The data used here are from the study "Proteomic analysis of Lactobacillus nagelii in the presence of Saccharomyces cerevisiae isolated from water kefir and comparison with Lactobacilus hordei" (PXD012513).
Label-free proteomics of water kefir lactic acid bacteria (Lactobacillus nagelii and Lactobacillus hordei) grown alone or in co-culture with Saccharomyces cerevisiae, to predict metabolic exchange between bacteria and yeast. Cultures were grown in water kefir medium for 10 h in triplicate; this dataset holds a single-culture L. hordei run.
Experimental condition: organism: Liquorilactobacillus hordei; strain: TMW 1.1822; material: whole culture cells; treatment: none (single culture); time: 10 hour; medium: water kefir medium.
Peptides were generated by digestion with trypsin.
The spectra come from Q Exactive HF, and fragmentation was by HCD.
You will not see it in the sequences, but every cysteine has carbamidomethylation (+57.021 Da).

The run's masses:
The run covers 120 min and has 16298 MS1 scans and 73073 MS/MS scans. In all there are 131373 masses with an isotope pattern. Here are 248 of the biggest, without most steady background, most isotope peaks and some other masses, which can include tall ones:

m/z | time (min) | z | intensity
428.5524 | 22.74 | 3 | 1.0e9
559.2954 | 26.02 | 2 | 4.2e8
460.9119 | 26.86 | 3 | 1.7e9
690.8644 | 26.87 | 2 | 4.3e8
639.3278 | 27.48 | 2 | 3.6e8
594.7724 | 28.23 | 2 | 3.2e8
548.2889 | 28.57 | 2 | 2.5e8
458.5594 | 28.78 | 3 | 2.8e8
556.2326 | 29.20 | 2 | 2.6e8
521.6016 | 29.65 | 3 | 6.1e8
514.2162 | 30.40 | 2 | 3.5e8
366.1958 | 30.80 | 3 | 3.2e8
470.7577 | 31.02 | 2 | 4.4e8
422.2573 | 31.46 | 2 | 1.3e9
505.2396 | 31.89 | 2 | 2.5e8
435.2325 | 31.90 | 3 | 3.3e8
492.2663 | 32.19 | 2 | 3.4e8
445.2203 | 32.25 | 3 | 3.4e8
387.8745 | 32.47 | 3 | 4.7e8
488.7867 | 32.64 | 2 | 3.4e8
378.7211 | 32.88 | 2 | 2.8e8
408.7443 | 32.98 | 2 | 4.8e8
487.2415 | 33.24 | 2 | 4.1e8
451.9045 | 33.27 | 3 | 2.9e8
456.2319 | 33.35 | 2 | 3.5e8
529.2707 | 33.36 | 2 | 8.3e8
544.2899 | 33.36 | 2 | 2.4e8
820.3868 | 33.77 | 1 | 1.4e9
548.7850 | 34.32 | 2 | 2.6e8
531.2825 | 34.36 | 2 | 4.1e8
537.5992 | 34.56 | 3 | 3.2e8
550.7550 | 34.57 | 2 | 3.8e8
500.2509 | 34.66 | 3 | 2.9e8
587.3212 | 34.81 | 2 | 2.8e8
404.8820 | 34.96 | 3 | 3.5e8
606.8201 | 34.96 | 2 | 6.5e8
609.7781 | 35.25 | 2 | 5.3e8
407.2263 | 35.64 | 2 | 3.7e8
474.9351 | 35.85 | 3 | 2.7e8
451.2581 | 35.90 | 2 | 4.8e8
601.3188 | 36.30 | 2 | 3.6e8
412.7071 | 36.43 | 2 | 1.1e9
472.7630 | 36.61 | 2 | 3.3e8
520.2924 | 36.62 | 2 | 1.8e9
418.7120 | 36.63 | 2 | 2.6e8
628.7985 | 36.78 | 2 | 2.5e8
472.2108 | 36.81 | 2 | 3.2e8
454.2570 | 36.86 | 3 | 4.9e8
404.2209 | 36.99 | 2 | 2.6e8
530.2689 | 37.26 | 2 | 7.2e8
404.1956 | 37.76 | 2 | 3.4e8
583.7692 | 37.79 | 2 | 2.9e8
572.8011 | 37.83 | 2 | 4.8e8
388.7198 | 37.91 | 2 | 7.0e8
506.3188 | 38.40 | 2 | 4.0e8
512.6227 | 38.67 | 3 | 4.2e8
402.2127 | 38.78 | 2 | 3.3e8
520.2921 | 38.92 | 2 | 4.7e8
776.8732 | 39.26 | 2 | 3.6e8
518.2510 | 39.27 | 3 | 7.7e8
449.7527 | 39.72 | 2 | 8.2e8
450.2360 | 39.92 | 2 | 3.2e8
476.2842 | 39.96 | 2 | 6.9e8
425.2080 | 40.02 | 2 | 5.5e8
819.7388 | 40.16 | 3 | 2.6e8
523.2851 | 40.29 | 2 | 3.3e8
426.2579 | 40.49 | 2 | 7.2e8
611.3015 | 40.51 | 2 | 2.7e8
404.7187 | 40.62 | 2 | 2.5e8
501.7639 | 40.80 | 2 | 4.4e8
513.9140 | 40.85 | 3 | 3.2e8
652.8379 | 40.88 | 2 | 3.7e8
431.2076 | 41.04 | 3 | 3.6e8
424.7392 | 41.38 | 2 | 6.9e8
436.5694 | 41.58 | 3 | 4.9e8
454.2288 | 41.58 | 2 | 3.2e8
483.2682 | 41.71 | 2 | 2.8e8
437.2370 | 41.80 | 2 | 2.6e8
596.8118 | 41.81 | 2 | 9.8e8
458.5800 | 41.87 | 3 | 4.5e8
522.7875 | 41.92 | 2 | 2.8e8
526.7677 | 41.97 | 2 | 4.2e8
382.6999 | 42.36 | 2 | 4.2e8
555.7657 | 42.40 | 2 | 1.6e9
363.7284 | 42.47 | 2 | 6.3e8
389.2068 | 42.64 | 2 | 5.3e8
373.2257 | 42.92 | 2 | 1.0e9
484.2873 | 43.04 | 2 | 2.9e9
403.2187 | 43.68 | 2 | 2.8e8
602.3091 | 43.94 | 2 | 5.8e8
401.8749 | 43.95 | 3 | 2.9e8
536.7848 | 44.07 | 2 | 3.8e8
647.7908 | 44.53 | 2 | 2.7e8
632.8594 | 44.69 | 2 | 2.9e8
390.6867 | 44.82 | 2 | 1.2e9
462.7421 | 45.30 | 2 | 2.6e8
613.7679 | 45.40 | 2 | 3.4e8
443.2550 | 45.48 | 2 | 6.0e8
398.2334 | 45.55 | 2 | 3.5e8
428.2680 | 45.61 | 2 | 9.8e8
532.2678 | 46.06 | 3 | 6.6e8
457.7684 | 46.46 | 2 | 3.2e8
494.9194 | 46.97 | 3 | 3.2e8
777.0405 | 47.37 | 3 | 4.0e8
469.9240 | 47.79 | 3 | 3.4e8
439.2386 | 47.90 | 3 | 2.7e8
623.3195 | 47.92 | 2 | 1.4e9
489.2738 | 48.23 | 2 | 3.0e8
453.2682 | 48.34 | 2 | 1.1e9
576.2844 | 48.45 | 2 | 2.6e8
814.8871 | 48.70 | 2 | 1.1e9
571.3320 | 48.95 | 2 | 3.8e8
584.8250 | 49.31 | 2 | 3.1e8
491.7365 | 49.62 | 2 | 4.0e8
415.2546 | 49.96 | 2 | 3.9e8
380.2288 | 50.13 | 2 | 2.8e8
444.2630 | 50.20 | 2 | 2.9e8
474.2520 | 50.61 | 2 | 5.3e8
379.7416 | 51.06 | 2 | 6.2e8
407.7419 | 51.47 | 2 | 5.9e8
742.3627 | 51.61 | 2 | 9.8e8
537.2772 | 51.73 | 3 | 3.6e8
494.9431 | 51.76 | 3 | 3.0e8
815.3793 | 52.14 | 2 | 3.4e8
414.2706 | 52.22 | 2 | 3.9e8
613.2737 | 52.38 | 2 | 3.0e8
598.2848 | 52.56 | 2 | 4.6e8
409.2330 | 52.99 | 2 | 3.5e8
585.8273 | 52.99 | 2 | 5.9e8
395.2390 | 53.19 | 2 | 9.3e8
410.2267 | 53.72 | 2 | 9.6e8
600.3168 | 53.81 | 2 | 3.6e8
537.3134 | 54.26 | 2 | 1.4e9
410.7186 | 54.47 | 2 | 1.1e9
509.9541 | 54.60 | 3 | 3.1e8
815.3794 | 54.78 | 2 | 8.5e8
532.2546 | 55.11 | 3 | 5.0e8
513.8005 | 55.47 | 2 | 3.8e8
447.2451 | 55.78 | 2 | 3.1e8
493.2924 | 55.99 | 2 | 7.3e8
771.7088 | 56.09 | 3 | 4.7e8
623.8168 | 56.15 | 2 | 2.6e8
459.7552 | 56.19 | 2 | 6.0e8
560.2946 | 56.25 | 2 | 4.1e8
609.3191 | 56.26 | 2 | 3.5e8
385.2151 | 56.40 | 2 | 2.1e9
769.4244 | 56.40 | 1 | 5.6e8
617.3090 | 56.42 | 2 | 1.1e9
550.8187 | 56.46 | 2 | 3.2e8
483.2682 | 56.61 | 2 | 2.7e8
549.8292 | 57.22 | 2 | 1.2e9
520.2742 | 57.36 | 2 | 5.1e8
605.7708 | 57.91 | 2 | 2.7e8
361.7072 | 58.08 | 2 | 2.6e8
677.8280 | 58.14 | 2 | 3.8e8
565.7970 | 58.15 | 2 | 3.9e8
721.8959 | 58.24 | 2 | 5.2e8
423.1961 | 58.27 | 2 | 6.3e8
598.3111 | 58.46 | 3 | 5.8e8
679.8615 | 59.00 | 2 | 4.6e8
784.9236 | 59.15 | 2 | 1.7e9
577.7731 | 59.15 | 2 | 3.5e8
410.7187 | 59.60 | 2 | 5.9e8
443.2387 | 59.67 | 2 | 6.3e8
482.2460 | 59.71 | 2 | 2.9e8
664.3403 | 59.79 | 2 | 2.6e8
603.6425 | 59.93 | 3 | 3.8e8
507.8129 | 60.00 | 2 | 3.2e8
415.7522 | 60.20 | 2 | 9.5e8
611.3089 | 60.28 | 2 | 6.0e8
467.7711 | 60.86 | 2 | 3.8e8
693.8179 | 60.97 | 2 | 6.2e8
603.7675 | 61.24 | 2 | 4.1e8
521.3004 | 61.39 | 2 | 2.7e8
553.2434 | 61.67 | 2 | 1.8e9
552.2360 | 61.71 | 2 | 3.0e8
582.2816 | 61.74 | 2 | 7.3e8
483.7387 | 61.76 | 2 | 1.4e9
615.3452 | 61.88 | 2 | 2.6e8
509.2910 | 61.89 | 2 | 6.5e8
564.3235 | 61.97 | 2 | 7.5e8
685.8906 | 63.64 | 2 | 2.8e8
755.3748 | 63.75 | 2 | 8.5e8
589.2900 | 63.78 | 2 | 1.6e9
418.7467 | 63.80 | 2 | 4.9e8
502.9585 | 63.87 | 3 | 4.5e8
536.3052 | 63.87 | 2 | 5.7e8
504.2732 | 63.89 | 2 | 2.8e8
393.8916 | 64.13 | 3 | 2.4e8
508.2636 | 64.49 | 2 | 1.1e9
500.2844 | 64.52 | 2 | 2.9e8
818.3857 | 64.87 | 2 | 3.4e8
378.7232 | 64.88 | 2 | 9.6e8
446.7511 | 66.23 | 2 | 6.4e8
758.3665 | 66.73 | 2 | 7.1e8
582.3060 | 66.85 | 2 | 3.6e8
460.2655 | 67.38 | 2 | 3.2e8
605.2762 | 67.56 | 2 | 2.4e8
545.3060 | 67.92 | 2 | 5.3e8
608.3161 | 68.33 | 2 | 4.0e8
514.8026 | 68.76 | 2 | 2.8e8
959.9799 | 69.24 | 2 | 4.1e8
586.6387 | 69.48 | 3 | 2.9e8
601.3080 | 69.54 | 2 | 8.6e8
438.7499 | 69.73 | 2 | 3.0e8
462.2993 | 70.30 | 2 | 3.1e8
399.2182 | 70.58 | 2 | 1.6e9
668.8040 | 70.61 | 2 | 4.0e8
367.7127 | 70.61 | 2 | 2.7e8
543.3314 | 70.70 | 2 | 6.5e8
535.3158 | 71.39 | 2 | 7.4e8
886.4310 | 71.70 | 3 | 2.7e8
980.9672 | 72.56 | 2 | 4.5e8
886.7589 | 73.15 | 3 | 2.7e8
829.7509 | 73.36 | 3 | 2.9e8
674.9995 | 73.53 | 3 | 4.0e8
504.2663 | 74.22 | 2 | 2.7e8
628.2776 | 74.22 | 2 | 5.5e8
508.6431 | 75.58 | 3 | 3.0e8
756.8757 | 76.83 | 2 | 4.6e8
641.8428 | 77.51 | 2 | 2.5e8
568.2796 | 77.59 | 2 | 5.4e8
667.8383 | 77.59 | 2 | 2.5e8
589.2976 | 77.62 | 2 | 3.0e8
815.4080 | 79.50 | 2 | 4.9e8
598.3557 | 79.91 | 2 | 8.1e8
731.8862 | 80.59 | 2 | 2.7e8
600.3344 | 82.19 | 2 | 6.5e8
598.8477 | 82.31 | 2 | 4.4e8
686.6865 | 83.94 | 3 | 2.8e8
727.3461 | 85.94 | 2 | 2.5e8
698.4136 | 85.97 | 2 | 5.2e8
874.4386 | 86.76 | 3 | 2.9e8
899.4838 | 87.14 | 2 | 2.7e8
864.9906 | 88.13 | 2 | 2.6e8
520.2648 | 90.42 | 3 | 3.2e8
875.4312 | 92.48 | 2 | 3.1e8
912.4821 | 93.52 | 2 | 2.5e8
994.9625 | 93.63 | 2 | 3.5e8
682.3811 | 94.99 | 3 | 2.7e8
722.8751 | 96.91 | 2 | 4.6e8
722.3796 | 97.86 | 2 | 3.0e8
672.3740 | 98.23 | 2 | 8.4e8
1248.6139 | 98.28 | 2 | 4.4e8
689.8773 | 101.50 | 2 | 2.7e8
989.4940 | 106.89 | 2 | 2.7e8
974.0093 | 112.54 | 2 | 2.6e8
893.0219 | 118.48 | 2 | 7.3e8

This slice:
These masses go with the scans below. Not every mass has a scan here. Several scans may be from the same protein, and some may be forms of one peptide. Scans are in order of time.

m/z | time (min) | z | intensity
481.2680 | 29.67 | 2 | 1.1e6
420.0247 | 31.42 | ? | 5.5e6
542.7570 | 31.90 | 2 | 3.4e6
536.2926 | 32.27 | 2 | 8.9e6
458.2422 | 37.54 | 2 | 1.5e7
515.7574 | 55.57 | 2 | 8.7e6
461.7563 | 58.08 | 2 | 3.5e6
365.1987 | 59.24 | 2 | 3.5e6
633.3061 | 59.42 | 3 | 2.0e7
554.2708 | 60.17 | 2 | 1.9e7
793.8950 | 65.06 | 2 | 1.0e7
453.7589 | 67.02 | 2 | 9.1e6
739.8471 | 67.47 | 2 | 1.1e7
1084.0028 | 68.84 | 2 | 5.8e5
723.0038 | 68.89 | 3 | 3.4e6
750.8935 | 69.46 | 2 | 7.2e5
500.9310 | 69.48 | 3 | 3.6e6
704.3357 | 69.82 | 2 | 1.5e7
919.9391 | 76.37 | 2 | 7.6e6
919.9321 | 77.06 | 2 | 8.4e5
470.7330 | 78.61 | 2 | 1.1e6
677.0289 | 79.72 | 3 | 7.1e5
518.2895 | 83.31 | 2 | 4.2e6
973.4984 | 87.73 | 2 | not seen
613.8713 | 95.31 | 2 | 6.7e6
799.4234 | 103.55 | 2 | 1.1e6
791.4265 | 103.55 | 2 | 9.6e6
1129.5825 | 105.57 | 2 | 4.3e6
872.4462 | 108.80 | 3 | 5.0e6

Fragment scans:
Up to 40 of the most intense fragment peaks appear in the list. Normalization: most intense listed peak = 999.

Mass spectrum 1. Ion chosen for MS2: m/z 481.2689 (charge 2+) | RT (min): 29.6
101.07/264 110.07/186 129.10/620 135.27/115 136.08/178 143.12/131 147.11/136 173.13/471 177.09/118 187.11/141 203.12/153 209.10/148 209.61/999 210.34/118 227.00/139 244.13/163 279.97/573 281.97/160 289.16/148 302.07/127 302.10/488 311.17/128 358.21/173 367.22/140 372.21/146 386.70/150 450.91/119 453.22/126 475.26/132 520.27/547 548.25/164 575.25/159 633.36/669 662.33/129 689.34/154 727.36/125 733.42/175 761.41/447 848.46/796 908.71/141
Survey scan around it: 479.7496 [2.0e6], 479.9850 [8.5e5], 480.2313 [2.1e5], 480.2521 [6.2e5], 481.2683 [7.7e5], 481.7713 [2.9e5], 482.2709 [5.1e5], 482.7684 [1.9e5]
Matched peaks: 101.07 is immonium Q, 129.10 is y1-H2O, 147.11 is y1, 173.13 is a2, 311.17 is b3-H2O, 372.21 is y7-H2O²⁺, 520.27 is y5, 633.36 is y6, 761.41 is y7
Possible peptides:
1. LSQINASTK [99%]
Source protein: Zinc-ribbon domain-containing protein (BSQ49_05835, A0A3S6QP86, Liquorilactobacillus hordei)

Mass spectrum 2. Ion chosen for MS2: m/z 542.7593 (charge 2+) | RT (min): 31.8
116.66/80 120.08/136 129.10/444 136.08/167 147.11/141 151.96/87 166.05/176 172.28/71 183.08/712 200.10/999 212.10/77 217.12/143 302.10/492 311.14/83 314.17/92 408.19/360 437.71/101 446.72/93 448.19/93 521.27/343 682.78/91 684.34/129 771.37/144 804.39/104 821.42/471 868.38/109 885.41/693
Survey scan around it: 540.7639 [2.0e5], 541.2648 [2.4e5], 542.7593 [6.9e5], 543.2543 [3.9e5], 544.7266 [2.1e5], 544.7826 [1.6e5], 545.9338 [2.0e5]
Matched peaks: 129.10 is y1-H2O, 136.08 is immonium Y, 147.11 is y1, 183.08 is b2-NH3, 200.10 is b2, 408.19 is y3, 521.27 is y4, 684.34 is y5, 771.37 is y6, 821.42 is y7-CH4SO, 868.38 is y7-NH3, 885.41 is y7
Possible peptides:
1. AQNSYLNM[Oxidation]K [99%]
Source protein: Biotin carboxylase (BSQ49_03630, A0A3Q8CYB0, Liquorilactobacillus hordei)

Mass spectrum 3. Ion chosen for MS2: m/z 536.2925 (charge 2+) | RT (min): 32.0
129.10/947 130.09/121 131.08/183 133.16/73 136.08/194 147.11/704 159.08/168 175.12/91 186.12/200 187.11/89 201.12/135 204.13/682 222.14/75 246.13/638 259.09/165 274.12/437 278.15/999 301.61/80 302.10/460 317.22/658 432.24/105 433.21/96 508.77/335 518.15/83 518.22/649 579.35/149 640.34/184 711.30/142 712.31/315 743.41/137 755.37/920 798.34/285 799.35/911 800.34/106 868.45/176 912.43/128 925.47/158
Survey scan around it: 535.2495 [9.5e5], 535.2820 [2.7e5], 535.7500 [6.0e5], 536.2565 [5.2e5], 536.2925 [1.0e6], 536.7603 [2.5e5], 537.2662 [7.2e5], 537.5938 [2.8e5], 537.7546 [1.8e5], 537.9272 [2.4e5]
Matched peaks: 129.10 is y1-H2O, 130.09 is y1-NH3, 147.11 is y1, 186.12 is y2-H2O, 187.11 is y2-NH3, 204.13 is y2, 317.22 is y3, 432.24 is y4, 640.34 is b6, 755.37 is b7, 868.45 is b8, 925.47 is b9
Possible peptides:
1. RVATPDDLGK [90%]
Source protein: Biotin carboxylase (BSQ49_03630, A0A3Q8CYB0, Liquorilactobacillus hordei)

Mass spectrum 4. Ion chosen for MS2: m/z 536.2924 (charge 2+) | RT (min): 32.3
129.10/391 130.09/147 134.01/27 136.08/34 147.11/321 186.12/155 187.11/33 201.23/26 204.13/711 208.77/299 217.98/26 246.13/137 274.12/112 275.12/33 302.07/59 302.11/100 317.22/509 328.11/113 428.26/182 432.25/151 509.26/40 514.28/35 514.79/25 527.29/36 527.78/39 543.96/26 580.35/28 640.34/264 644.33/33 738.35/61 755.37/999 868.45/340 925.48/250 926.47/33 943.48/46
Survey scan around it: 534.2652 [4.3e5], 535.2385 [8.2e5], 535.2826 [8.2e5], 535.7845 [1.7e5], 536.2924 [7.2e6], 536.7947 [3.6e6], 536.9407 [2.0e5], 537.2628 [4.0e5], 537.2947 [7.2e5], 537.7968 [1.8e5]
The same precursor as scan 3 and at about the same time. The peaks in common include that scan's b6, b7, b8, b9, y1, y2, y3 and y4.
Matched peaks: 129.10 is y1-H2O, 130.09 is y1-NH3, 147.11 is y1, 186.12 is y2-H2O, 187.11 is y2-NH3, 204.13 is y2, 317.22 is y3, 328.11 is int. PDD, 428.26 is b4, 432.25 is y4, 527.29 is prec-H2O²⁺, 527.78 is prec-NH3²⁺, 640.34 is b6, 644.33 is y6, 738.35 is b7-NH3, 755.37 is b7, 868.45 is b8, 925.48 is b9
Possible peptides:
1. RVATPDDLGK [99%]
Source protein: Biotin carboxylase (BSQ49_03630, A0A3Q8CYB0, Liquorilactobacillus hordei)

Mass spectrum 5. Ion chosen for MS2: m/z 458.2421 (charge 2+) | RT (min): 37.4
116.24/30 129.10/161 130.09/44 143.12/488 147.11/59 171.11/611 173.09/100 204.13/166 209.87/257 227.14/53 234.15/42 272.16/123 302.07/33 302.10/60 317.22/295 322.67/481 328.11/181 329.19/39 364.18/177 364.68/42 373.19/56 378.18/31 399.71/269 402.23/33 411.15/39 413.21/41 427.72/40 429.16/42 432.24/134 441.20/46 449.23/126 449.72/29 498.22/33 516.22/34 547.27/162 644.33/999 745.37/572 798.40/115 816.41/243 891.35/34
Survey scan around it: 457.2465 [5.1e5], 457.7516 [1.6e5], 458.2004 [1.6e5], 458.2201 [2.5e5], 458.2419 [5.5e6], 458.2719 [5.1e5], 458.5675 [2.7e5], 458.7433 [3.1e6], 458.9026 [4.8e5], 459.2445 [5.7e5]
Relative to scan 4, this peptide measures about 156.10 Da lighter. The peaks in common include scan 4's y1, y2, y3, y4 and y6. Moved by the same mass: scan 4's b4 to 272.16 (b3 here).
Matched peaks: 129.10 is y1-H2O, 130.09 is y1-NH3, 143.12 is a2, 147.11 is y1, 171.11 is b2, 173.09 is int. AT, 204.13 is y2, 272.16 is b3, 317.22 is y3, 322.67 is y6²⁺, 328.11 is int. PDD, 364.18 is y7-H2O²⁺, 364.68 is y7-NH3²⁺, 373.19 is y7²⁺, 399.71 is y8-H2O²⁺, 429.16 is int. TPDD, 432.24 is y4, 441.20 is int. PDDL, 449.23 is prec-H2O²⁺, 547.27 is y5, 644.33 is y6, 745.37 is y7, 798.40 is y8-H2O, 816.41 is y8
Possible peptides:
1. VATPDDLGK [99%]
Source protein: Biotin carboxylase (BSQ49_03630, A0A3Q8CYB0, Liquorilactobacillus hordei)

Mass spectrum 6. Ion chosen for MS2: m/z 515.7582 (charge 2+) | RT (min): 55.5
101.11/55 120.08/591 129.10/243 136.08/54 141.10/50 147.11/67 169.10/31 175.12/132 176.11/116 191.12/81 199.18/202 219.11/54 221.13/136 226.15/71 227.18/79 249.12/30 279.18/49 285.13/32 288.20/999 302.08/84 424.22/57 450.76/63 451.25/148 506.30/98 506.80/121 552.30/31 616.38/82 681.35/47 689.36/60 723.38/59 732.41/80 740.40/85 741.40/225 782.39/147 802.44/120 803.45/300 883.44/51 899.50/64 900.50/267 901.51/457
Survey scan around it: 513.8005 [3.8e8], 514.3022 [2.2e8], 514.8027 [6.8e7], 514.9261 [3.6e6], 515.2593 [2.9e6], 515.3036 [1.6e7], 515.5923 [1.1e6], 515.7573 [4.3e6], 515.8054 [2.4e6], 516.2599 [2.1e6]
Matched peaks: 101.11 is immonium K, 120.08 is immonium F, 129.10 is y1-H2O, 136.08 is immonium Y, 147.11 is y1, 221.13 is a2, 249.12 is b2, 552.30 is y4, 681.35 is y5, 782.39 is y6, 883.44 is y7
Possible peptides:
1. FTTEYLEK [99%]
Source protein: Biotin carboxylase (BSQ49_03630, A0A3Q8CYB0, Liquorilactobacillus hordei)

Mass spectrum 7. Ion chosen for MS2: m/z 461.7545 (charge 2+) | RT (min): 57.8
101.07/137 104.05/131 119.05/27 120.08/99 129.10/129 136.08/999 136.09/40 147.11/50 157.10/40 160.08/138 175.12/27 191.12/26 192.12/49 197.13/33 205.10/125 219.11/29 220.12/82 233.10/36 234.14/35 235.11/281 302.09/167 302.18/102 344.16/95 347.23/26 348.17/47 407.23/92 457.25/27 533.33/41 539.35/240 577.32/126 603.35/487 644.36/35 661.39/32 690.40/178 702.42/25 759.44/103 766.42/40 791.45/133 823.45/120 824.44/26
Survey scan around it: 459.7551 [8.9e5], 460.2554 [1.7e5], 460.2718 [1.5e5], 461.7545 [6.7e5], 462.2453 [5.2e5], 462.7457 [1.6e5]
Matched peaks: 104.05 is immonium M, 129.10 is a2, 136.08 is immonium Y, 147.11 is y1, 157.10 is b2, 197.13 is int. PV, 302.18 is y5²⁺, 344.16 is int. PVM[Oxidation], 407.23 is y3, 457.25 is int. PVM[Oxidation]L, 539.35 is y5-CH4SO, 603.35 is y5, 702.42 is y6-CH4SO, 759.44 is y7-CH4SO, 766.42 is y6, 823.45 is y7
Possible peptides:
1. VGYPVM[Oxidation]LK [98%]
Source protein: Biotin carboxylase (BSQ49_03630, A0A3Q8CYB0, Liquorilactobacillus hordei)

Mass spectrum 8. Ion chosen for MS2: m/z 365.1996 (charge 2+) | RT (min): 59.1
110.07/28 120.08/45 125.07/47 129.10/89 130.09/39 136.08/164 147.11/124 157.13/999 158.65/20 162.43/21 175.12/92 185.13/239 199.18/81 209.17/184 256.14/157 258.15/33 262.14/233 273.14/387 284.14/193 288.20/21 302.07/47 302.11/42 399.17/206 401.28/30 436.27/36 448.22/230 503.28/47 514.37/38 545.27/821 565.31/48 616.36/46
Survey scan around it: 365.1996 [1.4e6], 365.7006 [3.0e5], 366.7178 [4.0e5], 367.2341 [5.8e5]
Matched peaks: no ion series assigned
Possible peptides: no peptide assigned

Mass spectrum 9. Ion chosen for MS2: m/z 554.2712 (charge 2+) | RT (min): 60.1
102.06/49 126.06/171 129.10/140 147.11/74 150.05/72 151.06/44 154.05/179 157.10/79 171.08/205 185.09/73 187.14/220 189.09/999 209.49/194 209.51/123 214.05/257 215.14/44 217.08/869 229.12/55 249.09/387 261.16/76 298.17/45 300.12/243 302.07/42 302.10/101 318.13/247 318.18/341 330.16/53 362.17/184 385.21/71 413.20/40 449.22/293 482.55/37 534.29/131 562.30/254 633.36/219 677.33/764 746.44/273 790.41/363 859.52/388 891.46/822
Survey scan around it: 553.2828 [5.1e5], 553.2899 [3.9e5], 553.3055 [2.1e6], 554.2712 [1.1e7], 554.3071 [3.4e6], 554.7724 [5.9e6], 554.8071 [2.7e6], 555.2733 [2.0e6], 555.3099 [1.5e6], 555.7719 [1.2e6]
Matched peaks: 102.06 is immonium E, 129.10 is y1-H2O, 147.11 is y1, 187.14 is int. TI-CO, 189.09 is a2, 215.14 is int. TI, 217.08 is b2, 229.12 is int. ID, 261.16 is y2, 300.12 is b3-H2O, 318.13 is b3, 318.18 is y3, 330.16 is y6-H2O²⁺, 413.20 is b4-H2O, 449.22 is y4, 562.30 is y5, 677.33 is y6, 790.41 is y7, 891.46 is y8
Possible peptides:
1. SETIDLMGNK [99%]
Source protein: Biotin carboxylase (BSQ49_03630, A0A3Q8CYB0, Liquorilactobacillus hordei)

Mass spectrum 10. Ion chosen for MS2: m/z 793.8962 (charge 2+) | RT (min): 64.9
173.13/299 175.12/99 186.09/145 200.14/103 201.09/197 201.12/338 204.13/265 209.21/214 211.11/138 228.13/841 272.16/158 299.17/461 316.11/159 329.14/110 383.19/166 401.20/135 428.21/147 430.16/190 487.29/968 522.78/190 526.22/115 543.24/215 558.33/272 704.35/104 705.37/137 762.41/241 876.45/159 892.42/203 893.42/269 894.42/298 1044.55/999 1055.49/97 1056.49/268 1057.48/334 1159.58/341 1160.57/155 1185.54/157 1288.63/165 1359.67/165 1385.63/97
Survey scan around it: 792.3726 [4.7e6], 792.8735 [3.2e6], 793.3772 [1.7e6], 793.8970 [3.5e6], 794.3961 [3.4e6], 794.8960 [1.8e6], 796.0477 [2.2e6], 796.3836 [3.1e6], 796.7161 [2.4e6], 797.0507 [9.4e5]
Matched peaks: 186.09 is int. NA, 200.14 is a2, 201.09 is int. AE, 204.13 is y2, 211.11 is b2-NH3, 228.13 is b2, 299.17 is b3, 316.11 is int. AED, 428.21 is b4, 430.16 is int. NAED, 487.29 is y5, 522.78 is y11²⁺, 526.22 is b5-NH3, 543.24 is b5, 558.33 is y6, 762.41 is y8, 876.45 is y9, 1044.55 is y11, 1159.58 is y12, 1288.63 is y13, 1359.67 is y14
Possible peptides:
1. INAEDPANGFAPSVGK [99%]
Source protein: Biotin carboxylase (BSQ49_03630, A0A3Q8CYB0, Liquorilactobacillus hordei)
Likely co-fragmented peptide: SLAEQYGMEETAVR [z=2] - 175.12 is y1, 201.12 is b2, 272.16 is b3, 401.20 is b4, 892.42 is y8, 1055.49 is y9

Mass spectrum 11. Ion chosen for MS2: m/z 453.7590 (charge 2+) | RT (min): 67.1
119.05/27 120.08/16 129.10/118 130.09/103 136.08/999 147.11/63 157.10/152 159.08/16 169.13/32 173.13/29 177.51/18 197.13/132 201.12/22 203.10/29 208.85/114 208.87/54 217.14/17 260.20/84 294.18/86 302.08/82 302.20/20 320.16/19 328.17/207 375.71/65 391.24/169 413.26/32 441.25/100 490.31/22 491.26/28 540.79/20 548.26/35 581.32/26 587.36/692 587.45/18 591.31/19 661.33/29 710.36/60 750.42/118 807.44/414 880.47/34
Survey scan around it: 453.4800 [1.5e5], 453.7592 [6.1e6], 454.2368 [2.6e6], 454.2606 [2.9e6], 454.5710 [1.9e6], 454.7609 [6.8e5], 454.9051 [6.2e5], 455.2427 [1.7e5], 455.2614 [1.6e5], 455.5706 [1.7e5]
Compared with scan 7, the neutral mass is about 15.99 Da lighter. Recurring here: scan 7's b2 and y1. Moved by the same mass, divided by the ion's charge: scan 7's y3 to 391.24, y5 to 587.36, y5²⁺ to 294.18, y6 to 750.42, y7 to 807.44.
Matched peaks: 129.10 is a2, 130.09 is y1-NH3, 136.08 is immonium Y, 147.11 is y1, 157.10 is b2, 169.13 is int. PV-CO, 197.13 is int. PV, 260.20 is y2, 294.18 is y5²⁺, 320.16 is b3, 328.17 is int. PVM, 375.71 is y6²⁺, 391.24 is y3, 441.25 is int. PVML, 490.31 is y4, 587.36 is y5, 750.42 is y6, 807.44 is y7
Possible peptides:
1. VGYPVMLK [99%]
Source protein: Biotin carboxylase (BSQ49_03630, A0A3Q8CYB0, Liquorilactobacillus hordei)

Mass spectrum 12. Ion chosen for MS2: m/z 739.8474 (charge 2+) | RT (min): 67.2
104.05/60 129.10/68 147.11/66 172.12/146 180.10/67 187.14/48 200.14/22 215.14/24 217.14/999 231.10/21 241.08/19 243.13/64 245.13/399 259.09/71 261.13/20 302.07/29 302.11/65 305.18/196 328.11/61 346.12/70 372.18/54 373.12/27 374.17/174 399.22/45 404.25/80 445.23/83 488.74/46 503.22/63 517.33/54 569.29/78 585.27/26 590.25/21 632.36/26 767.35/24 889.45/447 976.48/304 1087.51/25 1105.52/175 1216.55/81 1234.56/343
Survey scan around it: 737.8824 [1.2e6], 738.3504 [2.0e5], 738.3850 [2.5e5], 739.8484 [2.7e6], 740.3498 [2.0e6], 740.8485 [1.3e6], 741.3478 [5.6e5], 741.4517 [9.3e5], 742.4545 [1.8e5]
Matched peaks: 104.05 is immonium M, 129.10 is y1-H2O, 147.11 is y1, 200.14 is y2-H2O, 215.14 is int. IE-CO, 217.14 is a2, 231.10 is int. EE-CO, 241.08 is int. EE-H2O, 243.13 is int. IE, 245.13 is b2, 259.09 is int. EE, 305.18 is y3, 328.11 is int. EES-H2O, 346.12 is int. EES, 372.18 is int. IEE, 373.12 is int. PCD, 374.17 is b3, 404.25 is y4, 445.23 is y8²⁺, 488.74 is y9²⁺, 503.22 is b4, 517.33 is y5, 585.27 is int. PCDLV, 590.25 is b5, 632.36 is y6, 889.45 is y8, 976.48 is y9, 1087.51 is y10-H2O, 1105.52 is y10, 1216.55 is y11-H2O, 1234.56 is y11
Possible peptides:
1. MIEESPCDLVSAK [99%]
Source protein: Biotin carboxylase (BSQ49_03630, A0A3Q8CYB0, Liquorilactobacillus hordei)

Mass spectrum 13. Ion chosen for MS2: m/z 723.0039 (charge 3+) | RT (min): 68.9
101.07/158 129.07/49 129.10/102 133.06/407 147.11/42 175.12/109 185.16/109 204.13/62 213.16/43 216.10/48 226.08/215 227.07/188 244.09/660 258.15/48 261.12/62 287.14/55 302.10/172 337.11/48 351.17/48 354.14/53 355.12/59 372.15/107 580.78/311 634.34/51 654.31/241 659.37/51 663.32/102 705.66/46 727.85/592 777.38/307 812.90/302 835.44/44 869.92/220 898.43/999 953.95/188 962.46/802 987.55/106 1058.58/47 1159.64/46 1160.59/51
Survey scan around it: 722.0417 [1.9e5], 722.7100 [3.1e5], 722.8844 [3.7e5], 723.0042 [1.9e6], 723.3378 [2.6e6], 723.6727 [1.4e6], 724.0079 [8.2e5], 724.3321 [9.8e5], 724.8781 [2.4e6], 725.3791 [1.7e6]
Matched peaks: 101.07 is immonium Q, 175.12 is y1, 216.10 is a2, 226.08 is b2-H2O, 227.07 is b2-NH3, 244.09 is b2, 354.14 is b3-H2O, 355.12 is b3-NH3, 372.15 is b3, 580.78 is y9²⁺, 654.31 is y10²⁺, 663.32 is y5, 727.85 is y11²⁺, 777.38 is y12²⁺, 812.90 is y13²⁺, 869.92 is y14²⁺, 898.43 is y15²⁺, 953.95 is y16-NH3²⁺, 962.46 is y16²⁺
Possible peptides:
1. DQQGNAVFFPERDCSLQR [99%]
Source protein: Biotin carboxylase (BSQ49_03630, A0A3Q8CYB0, Liquorilactobacillus hordei)
Likely co-fragmented peptide: EGVTASQIGDVIQK [z=2] - 147.11 is y1, 659.37 is y6, 987.55 is y9, 1058.58 is y10, 1159.64 is y11

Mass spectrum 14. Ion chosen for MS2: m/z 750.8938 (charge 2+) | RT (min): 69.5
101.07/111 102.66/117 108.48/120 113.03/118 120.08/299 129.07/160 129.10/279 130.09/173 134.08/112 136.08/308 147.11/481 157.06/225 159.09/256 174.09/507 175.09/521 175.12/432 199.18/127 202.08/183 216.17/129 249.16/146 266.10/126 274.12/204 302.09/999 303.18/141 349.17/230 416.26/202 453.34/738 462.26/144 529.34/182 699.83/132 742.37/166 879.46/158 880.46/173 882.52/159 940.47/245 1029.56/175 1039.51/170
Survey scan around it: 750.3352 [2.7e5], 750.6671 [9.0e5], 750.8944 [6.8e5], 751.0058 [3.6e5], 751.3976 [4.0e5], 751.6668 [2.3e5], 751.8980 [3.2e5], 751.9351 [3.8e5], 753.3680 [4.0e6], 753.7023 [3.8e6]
Matched peaks: 101.07 is immonium Q, 120.08 is immonium F, 129.10 is y1-H2O, 130.09 is y1-NH3, 147.11 is y1, 349.17 is y3, 462.26 is y4, 742.37 is prec-NH3²⁺, 882.52 is y8, 940.47 is b8, 1029.56 is y9, 1039.51 is b9
Possible peptides:
1. TNQQFHLAVLSDK [99%]
Source protein: Biotin carboxylase (BSQ49_03630, A0A3Q8CYB0, Liquorilactobacillus hordei)

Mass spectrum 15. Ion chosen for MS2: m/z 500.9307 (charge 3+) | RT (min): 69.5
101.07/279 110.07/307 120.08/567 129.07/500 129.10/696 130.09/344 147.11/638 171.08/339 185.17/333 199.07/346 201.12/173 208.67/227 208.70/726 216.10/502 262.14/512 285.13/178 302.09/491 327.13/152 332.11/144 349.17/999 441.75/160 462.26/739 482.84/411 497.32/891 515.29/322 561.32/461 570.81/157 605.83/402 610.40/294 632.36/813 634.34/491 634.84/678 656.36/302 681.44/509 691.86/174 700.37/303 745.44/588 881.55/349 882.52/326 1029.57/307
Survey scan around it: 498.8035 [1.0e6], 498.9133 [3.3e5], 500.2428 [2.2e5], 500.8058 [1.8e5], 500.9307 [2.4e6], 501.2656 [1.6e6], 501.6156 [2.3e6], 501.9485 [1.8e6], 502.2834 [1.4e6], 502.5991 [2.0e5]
Same neutral mass as scan 14, at another charge and at about the same time. Recurring here: that scan's y1, y3, y4 and y9.
Matched peaks: 101.07 is immonium Q, 110.07 is immonium H, 120.08 is immonium F, 129.10 is y1-H2O, 130.09 is y1-NH3, 147.11 is y1, 199.07 is b2-NH3, 201.12 is int. LS, 216.10 is b2, 262.14 is y2, 285.13 is int. FH, 327.13 is b3-NH3, 349.17 is y3, 441.75 is y8²⁺, 462.26 is y4, 515.29 is y9²⁺, 561.32 is y5, 570.81 is y10-NH3²⁺, 632.36 is y6, 634.34 is y11-H2O²⁺, 634.84 is y11-NH3²⁺, 691.86 is y12-NH3²⁺, 700.37 is y12²⁺, 745.44 is y7, 1029.57 is y9
Possible peptides:
1. TNQQFHLAVLSDK [99%]
Source protein: Biotin carboxylase (BSQ49_03630, A0A3Q8CYB0, Liquorilactobacillus hordei)

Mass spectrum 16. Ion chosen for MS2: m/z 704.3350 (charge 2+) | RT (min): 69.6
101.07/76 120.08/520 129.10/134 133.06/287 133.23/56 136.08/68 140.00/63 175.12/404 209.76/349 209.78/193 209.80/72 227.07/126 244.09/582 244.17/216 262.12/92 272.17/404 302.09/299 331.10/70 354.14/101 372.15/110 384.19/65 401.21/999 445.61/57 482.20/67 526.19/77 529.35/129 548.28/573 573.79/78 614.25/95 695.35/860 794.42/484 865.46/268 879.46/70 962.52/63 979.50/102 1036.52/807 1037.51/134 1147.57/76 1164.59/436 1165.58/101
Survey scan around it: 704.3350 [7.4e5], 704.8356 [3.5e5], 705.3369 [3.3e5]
Compared with scan 13, the neutral mass is about 759.33 Da lighter. Recurring here: that scan's b2, b3 and y1.
Matched peaks: 101.07 is immonium Q, 120.08 is immonium F, 175.12 is y1, 227.07 is b2-NH3, 244.09 is b2, 354.14 is b3-H2O, 372.15 is b3, 384.19 is y3-NH3, 401.21 is y3, 526.19 is b5-NH3, 548.28 is y4, 573.79 is y10-H2O²⁺, 614.25 is b6, 695.35 is y5, 794.42 is y6, 865.46 is y7, 979.50 is y8, 1036.52 is y9
Possible peptides:
1. DQQGNAVFFPER [99%]
Source protein: Biotin carboxylase (BSQ49_03630, A0A3Q8CYB0, Liquorilactobacillus hordei)

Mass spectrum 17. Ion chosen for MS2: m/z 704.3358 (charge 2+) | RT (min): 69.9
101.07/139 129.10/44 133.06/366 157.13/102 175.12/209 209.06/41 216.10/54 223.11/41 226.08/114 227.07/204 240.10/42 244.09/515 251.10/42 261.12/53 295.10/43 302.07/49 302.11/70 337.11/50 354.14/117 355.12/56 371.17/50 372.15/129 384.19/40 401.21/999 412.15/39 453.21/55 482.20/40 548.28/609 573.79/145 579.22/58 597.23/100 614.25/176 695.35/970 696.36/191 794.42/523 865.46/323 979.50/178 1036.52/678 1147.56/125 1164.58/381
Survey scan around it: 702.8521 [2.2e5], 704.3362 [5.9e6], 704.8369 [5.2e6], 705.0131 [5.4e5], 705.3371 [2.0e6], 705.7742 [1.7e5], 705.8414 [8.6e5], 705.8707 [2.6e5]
The same precursor as scan 16 and at about the same time. The peaks in common include scan 16's y1, y3, y4, y5, y6, y7, y8 and y9.
Matched peaks: 101.07 is immonium Q, 175.12 is y1, 216.10 is a2, 226.08 is b2-H2O, 227.07 is b2-NH3, 244.09 is b2, 354.14 is b3-H2O, 355.12 is b3-NH3, 371.17 is int. QGNA, 372.15 is b3, 384.19 is y3-NH3, 401.21 is y3, 412.15 is b4-NH3, 548.28 is y4, 573.79 is y10-H2O²⁺, 597.23 is b6-NH3, 614.25 is b6, 695.35 is y5, 794.42 is y6, 865.46 is y7, 979.50 is y8, 1036.52 is y9, 1147.56 is y10-NH3, 1164.58 is y10
Possible peptides:
1. DQQGNAVFFPER [99%]
Source protein: Biotin carboxylase (BSQ49_03630, A0A3Q8CYB0, Liquorilactobacillus hordei)

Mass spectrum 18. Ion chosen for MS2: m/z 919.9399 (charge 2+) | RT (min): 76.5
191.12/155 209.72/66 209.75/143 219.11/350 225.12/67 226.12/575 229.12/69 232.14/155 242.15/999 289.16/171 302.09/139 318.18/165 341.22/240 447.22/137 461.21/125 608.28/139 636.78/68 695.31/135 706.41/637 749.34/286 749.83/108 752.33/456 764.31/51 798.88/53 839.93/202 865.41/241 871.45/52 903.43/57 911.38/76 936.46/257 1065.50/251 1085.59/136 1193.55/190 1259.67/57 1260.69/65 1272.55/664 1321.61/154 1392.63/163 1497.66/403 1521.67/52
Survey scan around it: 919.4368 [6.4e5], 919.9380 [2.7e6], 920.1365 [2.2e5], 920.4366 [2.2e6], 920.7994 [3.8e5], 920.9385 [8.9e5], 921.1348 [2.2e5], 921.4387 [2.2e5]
Matched peaks: 191.12 is a2, 219.11 is b2, 289.16 is y2, 318.18 is b3, 447.22 is b4, 461.21 is y4, 608.28 is y5, 695.31 is y6, 752.33 is y7, 865.41 is y8, 903.43 is b8, 936.46 is y9, 1065.50 is y10, 1193.55 is y11, 1321.61 is y12
Possible peptides:
1. AFVEAQQEALGSFGDNR [99%]
Source protein: Biotin carboxylase (BSQ49_03630, A0A3Q8CYB0, Liquorilactobacillus hordei)
Likely co-fragmented peptide: LQVPQPTYFGSGTDDGR [z=2] - 232.14 is y2, 242.15 is b2, 341.22 is b3, 911.38 is y9, 1272.55 is y12, 1497.66 is y14

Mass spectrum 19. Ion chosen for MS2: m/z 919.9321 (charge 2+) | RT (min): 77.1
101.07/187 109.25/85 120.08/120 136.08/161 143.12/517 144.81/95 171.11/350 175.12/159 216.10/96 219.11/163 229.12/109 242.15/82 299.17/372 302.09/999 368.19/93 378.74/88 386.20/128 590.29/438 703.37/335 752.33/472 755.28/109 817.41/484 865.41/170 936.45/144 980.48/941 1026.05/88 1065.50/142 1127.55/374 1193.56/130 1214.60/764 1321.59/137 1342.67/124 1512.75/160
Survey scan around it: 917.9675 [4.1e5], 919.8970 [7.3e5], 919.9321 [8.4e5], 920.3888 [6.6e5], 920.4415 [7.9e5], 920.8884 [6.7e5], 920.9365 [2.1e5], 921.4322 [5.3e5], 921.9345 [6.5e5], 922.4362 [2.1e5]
Same precursor as scan 18. The peaks in common include scan 18's b2, y7, y8, y9, y10, y11 and y12.
Matched peaks: 101.07 is immonium Q, 120.08 is immonium F, 175.12 is y1, 219.11 is b2, 242.15 is int. ALG, 752.33 is y7, 865.41 is y8, 936.45 is y9, 1065.50 is y10, 1127.55 is b11-NH3, 1193.56 is y11, 1321.59 is y12
Possible peptides:
1. AFVEAQQEALGSFGDNR [99%]
Source protein: Biotin carboxylase (BSQ49_03630, A0A3Q8CYB0, Liquorilactobacillus hordei)

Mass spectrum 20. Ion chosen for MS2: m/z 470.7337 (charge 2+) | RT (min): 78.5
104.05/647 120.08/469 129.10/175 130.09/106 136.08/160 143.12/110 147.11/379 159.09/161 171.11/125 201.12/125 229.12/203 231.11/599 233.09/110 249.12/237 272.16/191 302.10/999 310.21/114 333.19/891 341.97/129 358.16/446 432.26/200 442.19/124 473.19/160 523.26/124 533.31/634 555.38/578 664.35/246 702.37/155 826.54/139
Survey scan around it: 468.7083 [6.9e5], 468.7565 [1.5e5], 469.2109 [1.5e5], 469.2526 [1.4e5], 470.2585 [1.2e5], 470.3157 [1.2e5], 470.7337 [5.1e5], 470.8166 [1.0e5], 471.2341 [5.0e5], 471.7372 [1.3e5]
Matched peaks: 104.05 is immonium M, 120.08 is immonium F, 129.10 is y1-H2O, 130.09 is y1-NH3, 147.11 is y1, 159.09 is immonium W, 201.12 is int. TV, 233.09 is int. MT, 249.12 is a2, 333.19 is y2, 432.26 is y3, 533.31 is y4, 664.35 is y5
Possible peptides:
1. EFMTVWK [99%]
Source protein: Biotin carboxylase (BSQ49_03630, A0A3Q8CYB0, Liquorilactobacillus hordei)

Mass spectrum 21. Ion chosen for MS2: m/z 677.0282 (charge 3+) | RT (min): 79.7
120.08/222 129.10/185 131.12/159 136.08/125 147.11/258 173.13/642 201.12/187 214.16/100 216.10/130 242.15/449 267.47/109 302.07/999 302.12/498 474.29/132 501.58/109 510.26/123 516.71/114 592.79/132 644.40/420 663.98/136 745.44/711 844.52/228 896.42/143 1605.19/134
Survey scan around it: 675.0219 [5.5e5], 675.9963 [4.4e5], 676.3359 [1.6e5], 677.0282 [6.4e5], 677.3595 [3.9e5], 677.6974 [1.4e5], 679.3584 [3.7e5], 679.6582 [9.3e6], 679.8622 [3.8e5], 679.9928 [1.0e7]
Matched peaks: 129.10 is y1-H2O, 147.11 is y1, 242.15 is b2, 474.29 is y4, 510.26 is b9-H2O²⁺, 592.79 is b10²⁺, 644.40 is y6, 745.44 is y7, 844.52 is y8
Possible peptides:
1. IQVEHTVTEM[Oxidation]VTGIDLVK at M+1 [90%]
Source protein: Biotin carboxylase (BSQ49_03630, A0A3Q8CYB0, Liquorilactobacillus hordei)

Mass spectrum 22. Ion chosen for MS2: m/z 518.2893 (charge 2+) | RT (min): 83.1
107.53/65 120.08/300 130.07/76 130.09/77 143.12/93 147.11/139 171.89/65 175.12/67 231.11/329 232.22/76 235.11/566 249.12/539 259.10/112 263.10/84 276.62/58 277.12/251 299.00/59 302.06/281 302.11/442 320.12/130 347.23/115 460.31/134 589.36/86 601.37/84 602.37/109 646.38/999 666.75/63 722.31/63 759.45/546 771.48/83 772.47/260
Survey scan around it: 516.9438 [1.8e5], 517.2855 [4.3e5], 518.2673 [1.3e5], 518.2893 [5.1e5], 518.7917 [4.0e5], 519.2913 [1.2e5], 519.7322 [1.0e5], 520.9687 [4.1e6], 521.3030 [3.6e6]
Matched peaks: 120.08 is immonium F, 130.09 is y1-NH3, 147.11 is y1, 249.12 is a2, 259.10 is b2-H2O, 277.12 is b2, 347.23 is y3, 460.31 is y4, 589.36 is y5, 646.38 is y6, 759.45 is y7
Possible peptides:
1. EFLGEISIK [99%]
Source protein: Biotin carboxylase (BSQ49_03630, A0A3Q8CYB0, Liquorilactobacillus hordei)

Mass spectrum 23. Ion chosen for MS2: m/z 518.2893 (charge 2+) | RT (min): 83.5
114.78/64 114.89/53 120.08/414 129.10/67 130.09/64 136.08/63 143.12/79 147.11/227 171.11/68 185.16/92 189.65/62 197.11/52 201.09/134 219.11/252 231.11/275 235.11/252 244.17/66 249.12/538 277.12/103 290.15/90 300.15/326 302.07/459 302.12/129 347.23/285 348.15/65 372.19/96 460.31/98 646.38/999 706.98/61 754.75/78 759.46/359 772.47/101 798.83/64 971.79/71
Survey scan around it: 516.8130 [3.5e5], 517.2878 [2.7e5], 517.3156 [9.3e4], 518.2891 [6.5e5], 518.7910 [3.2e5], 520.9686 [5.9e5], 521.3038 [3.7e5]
The same precursor as scan 22 and at about the same time. Shared peaks include scan 22's b2, y1, y3, y4, y6 and y7.
Matched peaks: 120.08 is immonium F, 129.10 is y1-H2O, 130.09 is y1-NH3, 143.12 is int. LG-CO, 147.11 is y1, 171.11 is int. LG, 249.12 is a2, 277.12 is b2, 300.15 is int. LGE, 347.23 is y3, 372.19 is b3-H2O, 460.31 is y4, 646.38 is y6, 759.46 is y7
Possible peptides:
1. EFLGEISIK [99%]
Source protein: Biotin carboxylase (BSQ49_03630, A0A3Q8CYB0, Liquorilactobacillus hordei)

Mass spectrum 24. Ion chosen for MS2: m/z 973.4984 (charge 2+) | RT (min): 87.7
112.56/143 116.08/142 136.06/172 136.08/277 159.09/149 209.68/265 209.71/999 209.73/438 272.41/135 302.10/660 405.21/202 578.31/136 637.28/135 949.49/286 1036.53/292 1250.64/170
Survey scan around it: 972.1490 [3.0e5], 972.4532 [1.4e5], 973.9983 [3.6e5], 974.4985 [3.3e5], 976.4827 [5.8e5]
Matched peaks: 136.08 is immonium Y, 405.21 is b4, 949.49 is y9, 1036.53 is y10, 1250.64 is y12
Possible peptides:
1. LAYGYQTISPSFEGVVSK [60%]
Source protein: Zinc-ribbon domain-containing protein (BSQ49_05835, A0A3S6QP86, Liquorilactobacillus hordei), if the peptide is right

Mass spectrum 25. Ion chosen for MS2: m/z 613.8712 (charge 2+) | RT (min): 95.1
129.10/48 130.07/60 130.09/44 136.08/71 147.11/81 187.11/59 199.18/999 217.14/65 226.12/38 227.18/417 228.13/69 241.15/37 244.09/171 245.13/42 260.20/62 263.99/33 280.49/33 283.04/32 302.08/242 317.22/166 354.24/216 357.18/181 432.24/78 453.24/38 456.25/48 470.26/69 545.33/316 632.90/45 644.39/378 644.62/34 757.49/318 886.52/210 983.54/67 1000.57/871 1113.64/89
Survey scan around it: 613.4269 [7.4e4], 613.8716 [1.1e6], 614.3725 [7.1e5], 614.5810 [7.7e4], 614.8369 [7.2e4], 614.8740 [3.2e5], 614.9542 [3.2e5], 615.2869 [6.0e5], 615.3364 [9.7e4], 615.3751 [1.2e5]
Matched peaks: 129.10 is y1-H2O, 130.09 is y1-NH3, 147.11 is y1, 199.18 is a2, 227.18 is b2, 228.13 is int. LN, 244.09 is int. NE, 260.20 is y2, 317.22 is y3, 357.18 is int. LNE, 432.24 is y4, 453.24 is b4-NH3, 456.25 is int. NELV, 470.26 is b4, 545.33 is y5, 644.39 is y6, 757.49 is y7, 886.52 is y8, 983.54 is y9-NH3, 1000.57 is y9, 1113.64 is y10
Possible peptides:
1. LLNELVLDGIK [99%]
Source protein: Biotin carboxylase (BSQ49_03630, A0A3Q8CYB0, Liquorilactobacillus hordei)

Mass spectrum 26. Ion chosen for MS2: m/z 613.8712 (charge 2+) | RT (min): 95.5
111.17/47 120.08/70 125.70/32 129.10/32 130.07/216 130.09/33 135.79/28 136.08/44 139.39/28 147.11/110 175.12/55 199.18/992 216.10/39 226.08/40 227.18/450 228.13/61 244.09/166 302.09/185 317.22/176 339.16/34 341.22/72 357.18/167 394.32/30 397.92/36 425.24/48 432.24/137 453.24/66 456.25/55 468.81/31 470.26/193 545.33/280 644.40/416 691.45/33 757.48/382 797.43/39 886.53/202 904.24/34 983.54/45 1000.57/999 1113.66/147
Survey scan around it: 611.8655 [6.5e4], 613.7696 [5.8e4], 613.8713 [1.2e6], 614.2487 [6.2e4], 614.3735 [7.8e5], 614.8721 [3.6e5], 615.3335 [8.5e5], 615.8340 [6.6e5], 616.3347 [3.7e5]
The same precursor as scan 25 and at about the same time. Recurring here: scan 25's y3, y4, y5, y6, y7, y8, y9 and y10.
Matched peaks: 129.10 is y1-H2O, 130.09 is y1-NH3, 147.11 is y1, 199.18 is a2, 216.10 is int. NE-CO, 226.08 is int. NE-H2O, 227.18 is b2, 228.13 is int. LN, 244.09 is int. NE, 317.22 is y3, 341.22 is b3, 357.18 is int. LNE, 432.24 is y4, 453.24 is b4-NH3, 456.25 is int. NELV, 470.26 is b4, 545.33 is y5, 644.40 is y6, 757.48 is y7, 886.53 is y8, 983.54 is y9-NH3, 1000.57 is y9, 1113.66 is y10
Possible peptides:
1. LLNELVLDGIK [99%]
Source protein: Biotin carboxylase (BSQ49_03630, A0A3Q8CYB0, Liquorilactobacillus hordei)

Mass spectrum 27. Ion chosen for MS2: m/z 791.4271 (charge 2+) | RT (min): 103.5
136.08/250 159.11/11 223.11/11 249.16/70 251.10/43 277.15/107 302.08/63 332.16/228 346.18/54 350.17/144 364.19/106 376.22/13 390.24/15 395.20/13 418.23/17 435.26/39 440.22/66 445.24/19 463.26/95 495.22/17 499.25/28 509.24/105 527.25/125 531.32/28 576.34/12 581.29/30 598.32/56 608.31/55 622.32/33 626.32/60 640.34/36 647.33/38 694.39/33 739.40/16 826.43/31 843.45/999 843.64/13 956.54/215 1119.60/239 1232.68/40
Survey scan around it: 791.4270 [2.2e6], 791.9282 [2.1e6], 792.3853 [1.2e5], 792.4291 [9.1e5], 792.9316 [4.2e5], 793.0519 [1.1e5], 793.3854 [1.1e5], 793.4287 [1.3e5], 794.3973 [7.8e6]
Matched peaks: 136.08 is immonium Y, 159.11 is a2, 223.11 is int. SY-CO, 249.16 is int. YL-CO, 251.10 is int. SY, 277.15 is int. YL, 332.16 is b3-H2O, 346.18 is int. SYL-H2O, 350.17 is b3, 364.19 is int. SYL, 390.24 is int. LYI, 435.26 is a4, 440.22 is int. YLY, 445.24 is b4-H2O, 463.26 is b4, 527.25 is int. SYLY, 598.32 is a5, 608.31 is b5-H2O, 626.32 is b5, 647.33 is y6, 739.40 is b6, 826.43 is y8-NH3, 843.45 is y8, 956.54 is y9, 1119.60 is y10, 1232.68 is y11
Possible peptides:
1. VSYLYIPVGNLGMR [90%]
Source protein: Biotin carboxylase (BSQ49_03630, A0A3Q8CYB0, Liquorilactobacillus hordei)

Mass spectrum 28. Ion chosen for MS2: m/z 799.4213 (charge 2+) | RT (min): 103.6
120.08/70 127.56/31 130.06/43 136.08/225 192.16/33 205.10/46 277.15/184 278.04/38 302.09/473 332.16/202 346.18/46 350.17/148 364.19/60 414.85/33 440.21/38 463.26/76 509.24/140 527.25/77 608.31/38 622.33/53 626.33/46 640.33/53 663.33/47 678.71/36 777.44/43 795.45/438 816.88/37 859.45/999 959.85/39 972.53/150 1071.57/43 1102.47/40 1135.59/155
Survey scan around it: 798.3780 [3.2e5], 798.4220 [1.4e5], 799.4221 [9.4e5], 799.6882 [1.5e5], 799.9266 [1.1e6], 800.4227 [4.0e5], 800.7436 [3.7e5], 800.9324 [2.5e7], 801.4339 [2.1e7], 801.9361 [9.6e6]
Against scan 27, this peptide measures about 15.99 Da heavier. The peaks in common include that scan's b3 and b4. Shifted by that mass: scan 27's y6 to 663.33, y8 to 859.45, y9 to 972.53, y10 to 1135.59.
Matched peaks: 136.08 is immonium Y, 277.15 is int. YL, 332.16 is b3-H2O, 346.18 is int. SYL-H2O, 350.17 is b3, 364.19 is int. SYL, 463.26 is b4, 527.25 is int. SYLY, 608.31 is b5-H2O, 663.33 is y6, 795.45 is y8-CH4SO, 859.45 is y8, 972.53 is y9, 1135.59 is y10
Possible peptides:
1. VSYLYIPVGNLGM[Oxidation]R [90%]
Source protein: Biotin carboxylase (BSQ49_03630, A0A3Q8CYB0, Liquorilactobacillus hordei)

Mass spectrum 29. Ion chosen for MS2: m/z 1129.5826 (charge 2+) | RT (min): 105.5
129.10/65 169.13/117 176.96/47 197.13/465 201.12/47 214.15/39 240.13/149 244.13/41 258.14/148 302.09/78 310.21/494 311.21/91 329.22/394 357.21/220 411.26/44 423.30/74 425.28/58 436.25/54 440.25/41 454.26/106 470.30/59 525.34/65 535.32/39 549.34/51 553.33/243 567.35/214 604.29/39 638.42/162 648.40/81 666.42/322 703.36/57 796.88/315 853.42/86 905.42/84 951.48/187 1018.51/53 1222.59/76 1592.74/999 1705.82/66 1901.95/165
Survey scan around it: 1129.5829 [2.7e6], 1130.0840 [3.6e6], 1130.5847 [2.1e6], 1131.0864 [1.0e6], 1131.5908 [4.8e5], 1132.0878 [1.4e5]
Matched peaks: 129.10 is y1-H2O, 169.13 is int. VP-CO, 197.13 is int. VP, 201.12 is b2, 240.13 is b3-H2O, 244.13 is int. SGV, 258.14 is b3, 310.21 is int. PVI, 329.22 is a4, 357.21 is b4, 436.25 is b5-H2O, 454.26 is b5, 525.34 is a6, 535.32 is b6-H2O, 553.33 is b6, 604.29 is y5, 638.42 is a7, 648.40 is b7-H2O, 666.42 is b7, 703.36 is y6, 796.88 is y15²⁺, 853.42 is y16²⁺, 905.42 is y8, 951.48 is y18²⁺, 1018.51 is y9, 1222.59 is y11, 1592.74 is y15, 1705.82 is y16, 1901.95 is y18
Possible peptides:
1. LSGVPVIPGSEGFISDVEEAQK [99%]
Source protein: Biotin carboxylase (BSQ49_03630, A0A3Q8CYB0, Liquorilactobacillus hordei)

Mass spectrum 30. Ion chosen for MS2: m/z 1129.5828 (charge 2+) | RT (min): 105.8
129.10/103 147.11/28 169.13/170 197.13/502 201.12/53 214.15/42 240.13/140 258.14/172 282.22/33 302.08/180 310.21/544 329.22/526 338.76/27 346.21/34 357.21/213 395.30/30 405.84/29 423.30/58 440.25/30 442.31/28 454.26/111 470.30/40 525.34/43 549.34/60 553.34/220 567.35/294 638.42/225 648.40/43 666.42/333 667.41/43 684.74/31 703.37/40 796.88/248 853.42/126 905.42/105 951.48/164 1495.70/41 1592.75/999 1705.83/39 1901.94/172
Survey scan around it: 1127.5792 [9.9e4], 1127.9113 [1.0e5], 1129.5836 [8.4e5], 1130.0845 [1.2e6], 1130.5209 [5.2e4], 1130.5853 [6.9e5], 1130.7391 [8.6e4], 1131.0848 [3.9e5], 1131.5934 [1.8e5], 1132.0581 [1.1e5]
The same precursor as scan 29 and at about the same time. Recurring here: scan 29's y6, y8, y15, y15²⁺, y16, y16²⁺, y18 and y18²⁺.
Matched peaks: 129.10 is y1-H2O, 147.11 is y1, 169.13 is int. VP-CO, 197.13 is int. VP, 201.12 is b2, 240.13 is b3-H2O, 258.14 is b3, 310.21 is int. PVI, 329.22 is a4, 346.21 is y3, 357.21 is b4, 454.26 is b5, 525.34 is a6, 553.34 is b6, 638.42 is a7, 648.40 is b7-H2O, 666.42 is b7, 703.37 is y6, 796.88 is y15²⁺, 853.42 is y16²⁺, 905.42 is y8, 951.48 is y18²⁺, 1495.70 is y14, 1592.75 is y15, 1705.83 is y16, 1901.94 is y18
Possible peptides:
1. LSGVPVIPGSEGFISDVEEAQK [99%]
Source protein: Biotin carboxylase (BSQ49_03630, A0A3Q8CYB0, Liquorilactobacillus hordei)

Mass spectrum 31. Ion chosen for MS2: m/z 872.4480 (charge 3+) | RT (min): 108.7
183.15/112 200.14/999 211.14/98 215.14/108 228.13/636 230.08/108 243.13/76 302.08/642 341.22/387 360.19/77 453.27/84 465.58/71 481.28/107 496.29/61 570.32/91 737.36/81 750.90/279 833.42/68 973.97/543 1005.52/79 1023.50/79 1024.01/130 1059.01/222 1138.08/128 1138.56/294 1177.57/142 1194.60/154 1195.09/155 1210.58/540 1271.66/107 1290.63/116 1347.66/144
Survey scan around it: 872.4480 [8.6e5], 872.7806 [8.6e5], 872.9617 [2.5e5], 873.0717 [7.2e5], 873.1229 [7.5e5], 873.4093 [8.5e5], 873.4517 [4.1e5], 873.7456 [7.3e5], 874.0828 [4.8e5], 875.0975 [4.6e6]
Matched peaks: 200.14 is a2, 228.13 is b2, 341.22 is b3, 481.28 is b5-H2O, 570.32 is b6, 973.97 is y19²⁺, 1023.50 is y20²⁺, 1024.01 is y20²⁺ isotope, 1059.01 is y21²⁺, 1138.56 is b13-NH3, 1194.60 is y24²⁺, 1210.58 is y11, 1347.66 is y12
Possible peptides:
1. NILSAAVGTGAEAIHPGFGFLSENSR [90%]
Source protein: Biotin carboxylase (BSQ49_03630, A0A3Q8CYB0, Liquorilactobacillus hordei)

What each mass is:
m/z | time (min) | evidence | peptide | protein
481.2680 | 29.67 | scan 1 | LSQINASTK | Zinc-ribbon domain-containing protein (A0A3S6QP86)
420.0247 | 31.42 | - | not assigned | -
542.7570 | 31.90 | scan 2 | AQNSYLNM[Oxidation]K | Biotin carboxylase (A0A3Q8CYB0)
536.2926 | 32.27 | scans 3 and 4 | RVATPDDLGK | Biotin carboxylase (A0A3Q8CYB0)
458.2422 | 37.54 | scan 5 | VATPDDLGK | Biotin carboxylase (A0A3Q8CYB0)
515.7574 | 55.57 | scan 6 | FTTEYLEK | Biotin carboxylase (A0A3Q8CYB0)
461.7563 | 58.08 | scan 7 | VGYPVM[Oxidation]LK | Biotin carboxylase (A0A3Q8CYB0)
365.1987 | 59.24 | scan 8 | not assigned | -
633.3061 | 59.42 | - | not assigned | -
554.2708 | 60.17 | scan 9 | SETIDLMGNK | Biotin carboxylase (A0A3Q8CYB0)
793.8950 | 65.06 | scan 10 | INAEDPANGFAPSVGK | Biotin carboxylase (A0A3Q8CYB0)
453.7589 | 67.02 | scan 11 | VGYPVMLK | Biotin carboxylase (A0A3Q8CYB0)
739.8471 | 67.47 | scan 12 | MIEESPCDLVSAK | Biotin carboxylase (A0A3Q8CYB0)
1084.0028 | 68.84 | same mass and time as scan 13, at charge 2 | DQQGNAVFFPERDCSLQR | Biotin carboxylase (A0A3Q8CYB0)
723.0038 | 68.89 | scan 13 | DQQGNAVFFPERDCSLQR | Biotin carboxylase (A0A3Q8CYB0)
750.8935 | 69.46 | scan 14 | TNQQFHLAVLSDK | Biotin carboxylase (A0A3Q8CYB0)
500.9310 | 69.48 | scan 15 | TNQQFHLAVLSDK | Biotin carboxylase (A0A3Q8CYB0)
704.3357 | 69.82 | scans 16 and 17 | DQQGNAVFFPER | Biotin carboxylase (A0A3Q8CYB0)
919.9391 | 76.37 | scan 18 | AFVEAQQEALGSFGDNR | Biotin carboxylase (A0A3Q8CYB0)
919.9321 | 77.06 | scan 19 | AFVEAQQEALGSFGDNR | Biotin carboxylase (A0A3Q8CYB0)
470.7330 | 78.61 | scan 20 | EFMTVWK | Biotin carboxylase (A0A3Q8CYB0)
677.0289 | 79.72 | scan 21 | IQVEHTVTEM[Oxidation]VTGIDLVK at M+1 | Biotin carboxylase (A0A3Q8CYB0)
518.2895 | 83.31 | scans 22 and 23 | EFLGEISIK | Biotin carboxylase (A0A3Q8CYB0)
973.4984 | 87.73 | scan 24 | LAYGYQTISPSFEGVVSK (uncertain) | Zinc-ribbon domain-containing protein (A0A3S6QP86), if the peptide is right
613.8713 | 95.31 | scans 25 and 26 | LLNELVLDGIK | Biotin carboxylase (A0A3Q8CYB0)
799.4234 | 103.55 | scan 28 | VSYLYIPVGNLGM[Oxidation]R | Biotin carboxylase (A0A3Q8CYB0)
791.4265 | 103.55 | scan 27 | VSYLYIPVGNLGMR | Biotin carboxylase (A0A3Q8CYB0)
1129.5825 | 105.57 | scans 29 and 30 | LSGVPVIPGSEGFISDVEEAQK | Biotin carboxylase (A0A3Q8CYB0)
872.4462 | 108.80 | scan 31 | NILSAAVGTGAEAIHPGFGFLSENSR | Biotin carboxylase (A0A3Q8CYB0)

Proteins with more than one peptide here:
- Scans 2, 3, 4, 5, 6, 7, 9, 10, 11, 12, 13, 14, 15, 16, 17, 18, 19, 20, 21, 22, 23, 25, 26, 27, 28, 29, 30 and 31: 19 peptides of Biotin carboxylase (BSQ49_03630, A0A3Q8CYB0, Liquorilactobacillus hordei). These scans cover residues 56-90, 107-116, 125-146, 151-158, 170-196, 216-233, 238-250, 253-261, 293-310, 339-368, 407-430 and 437-451 of its 454 residues.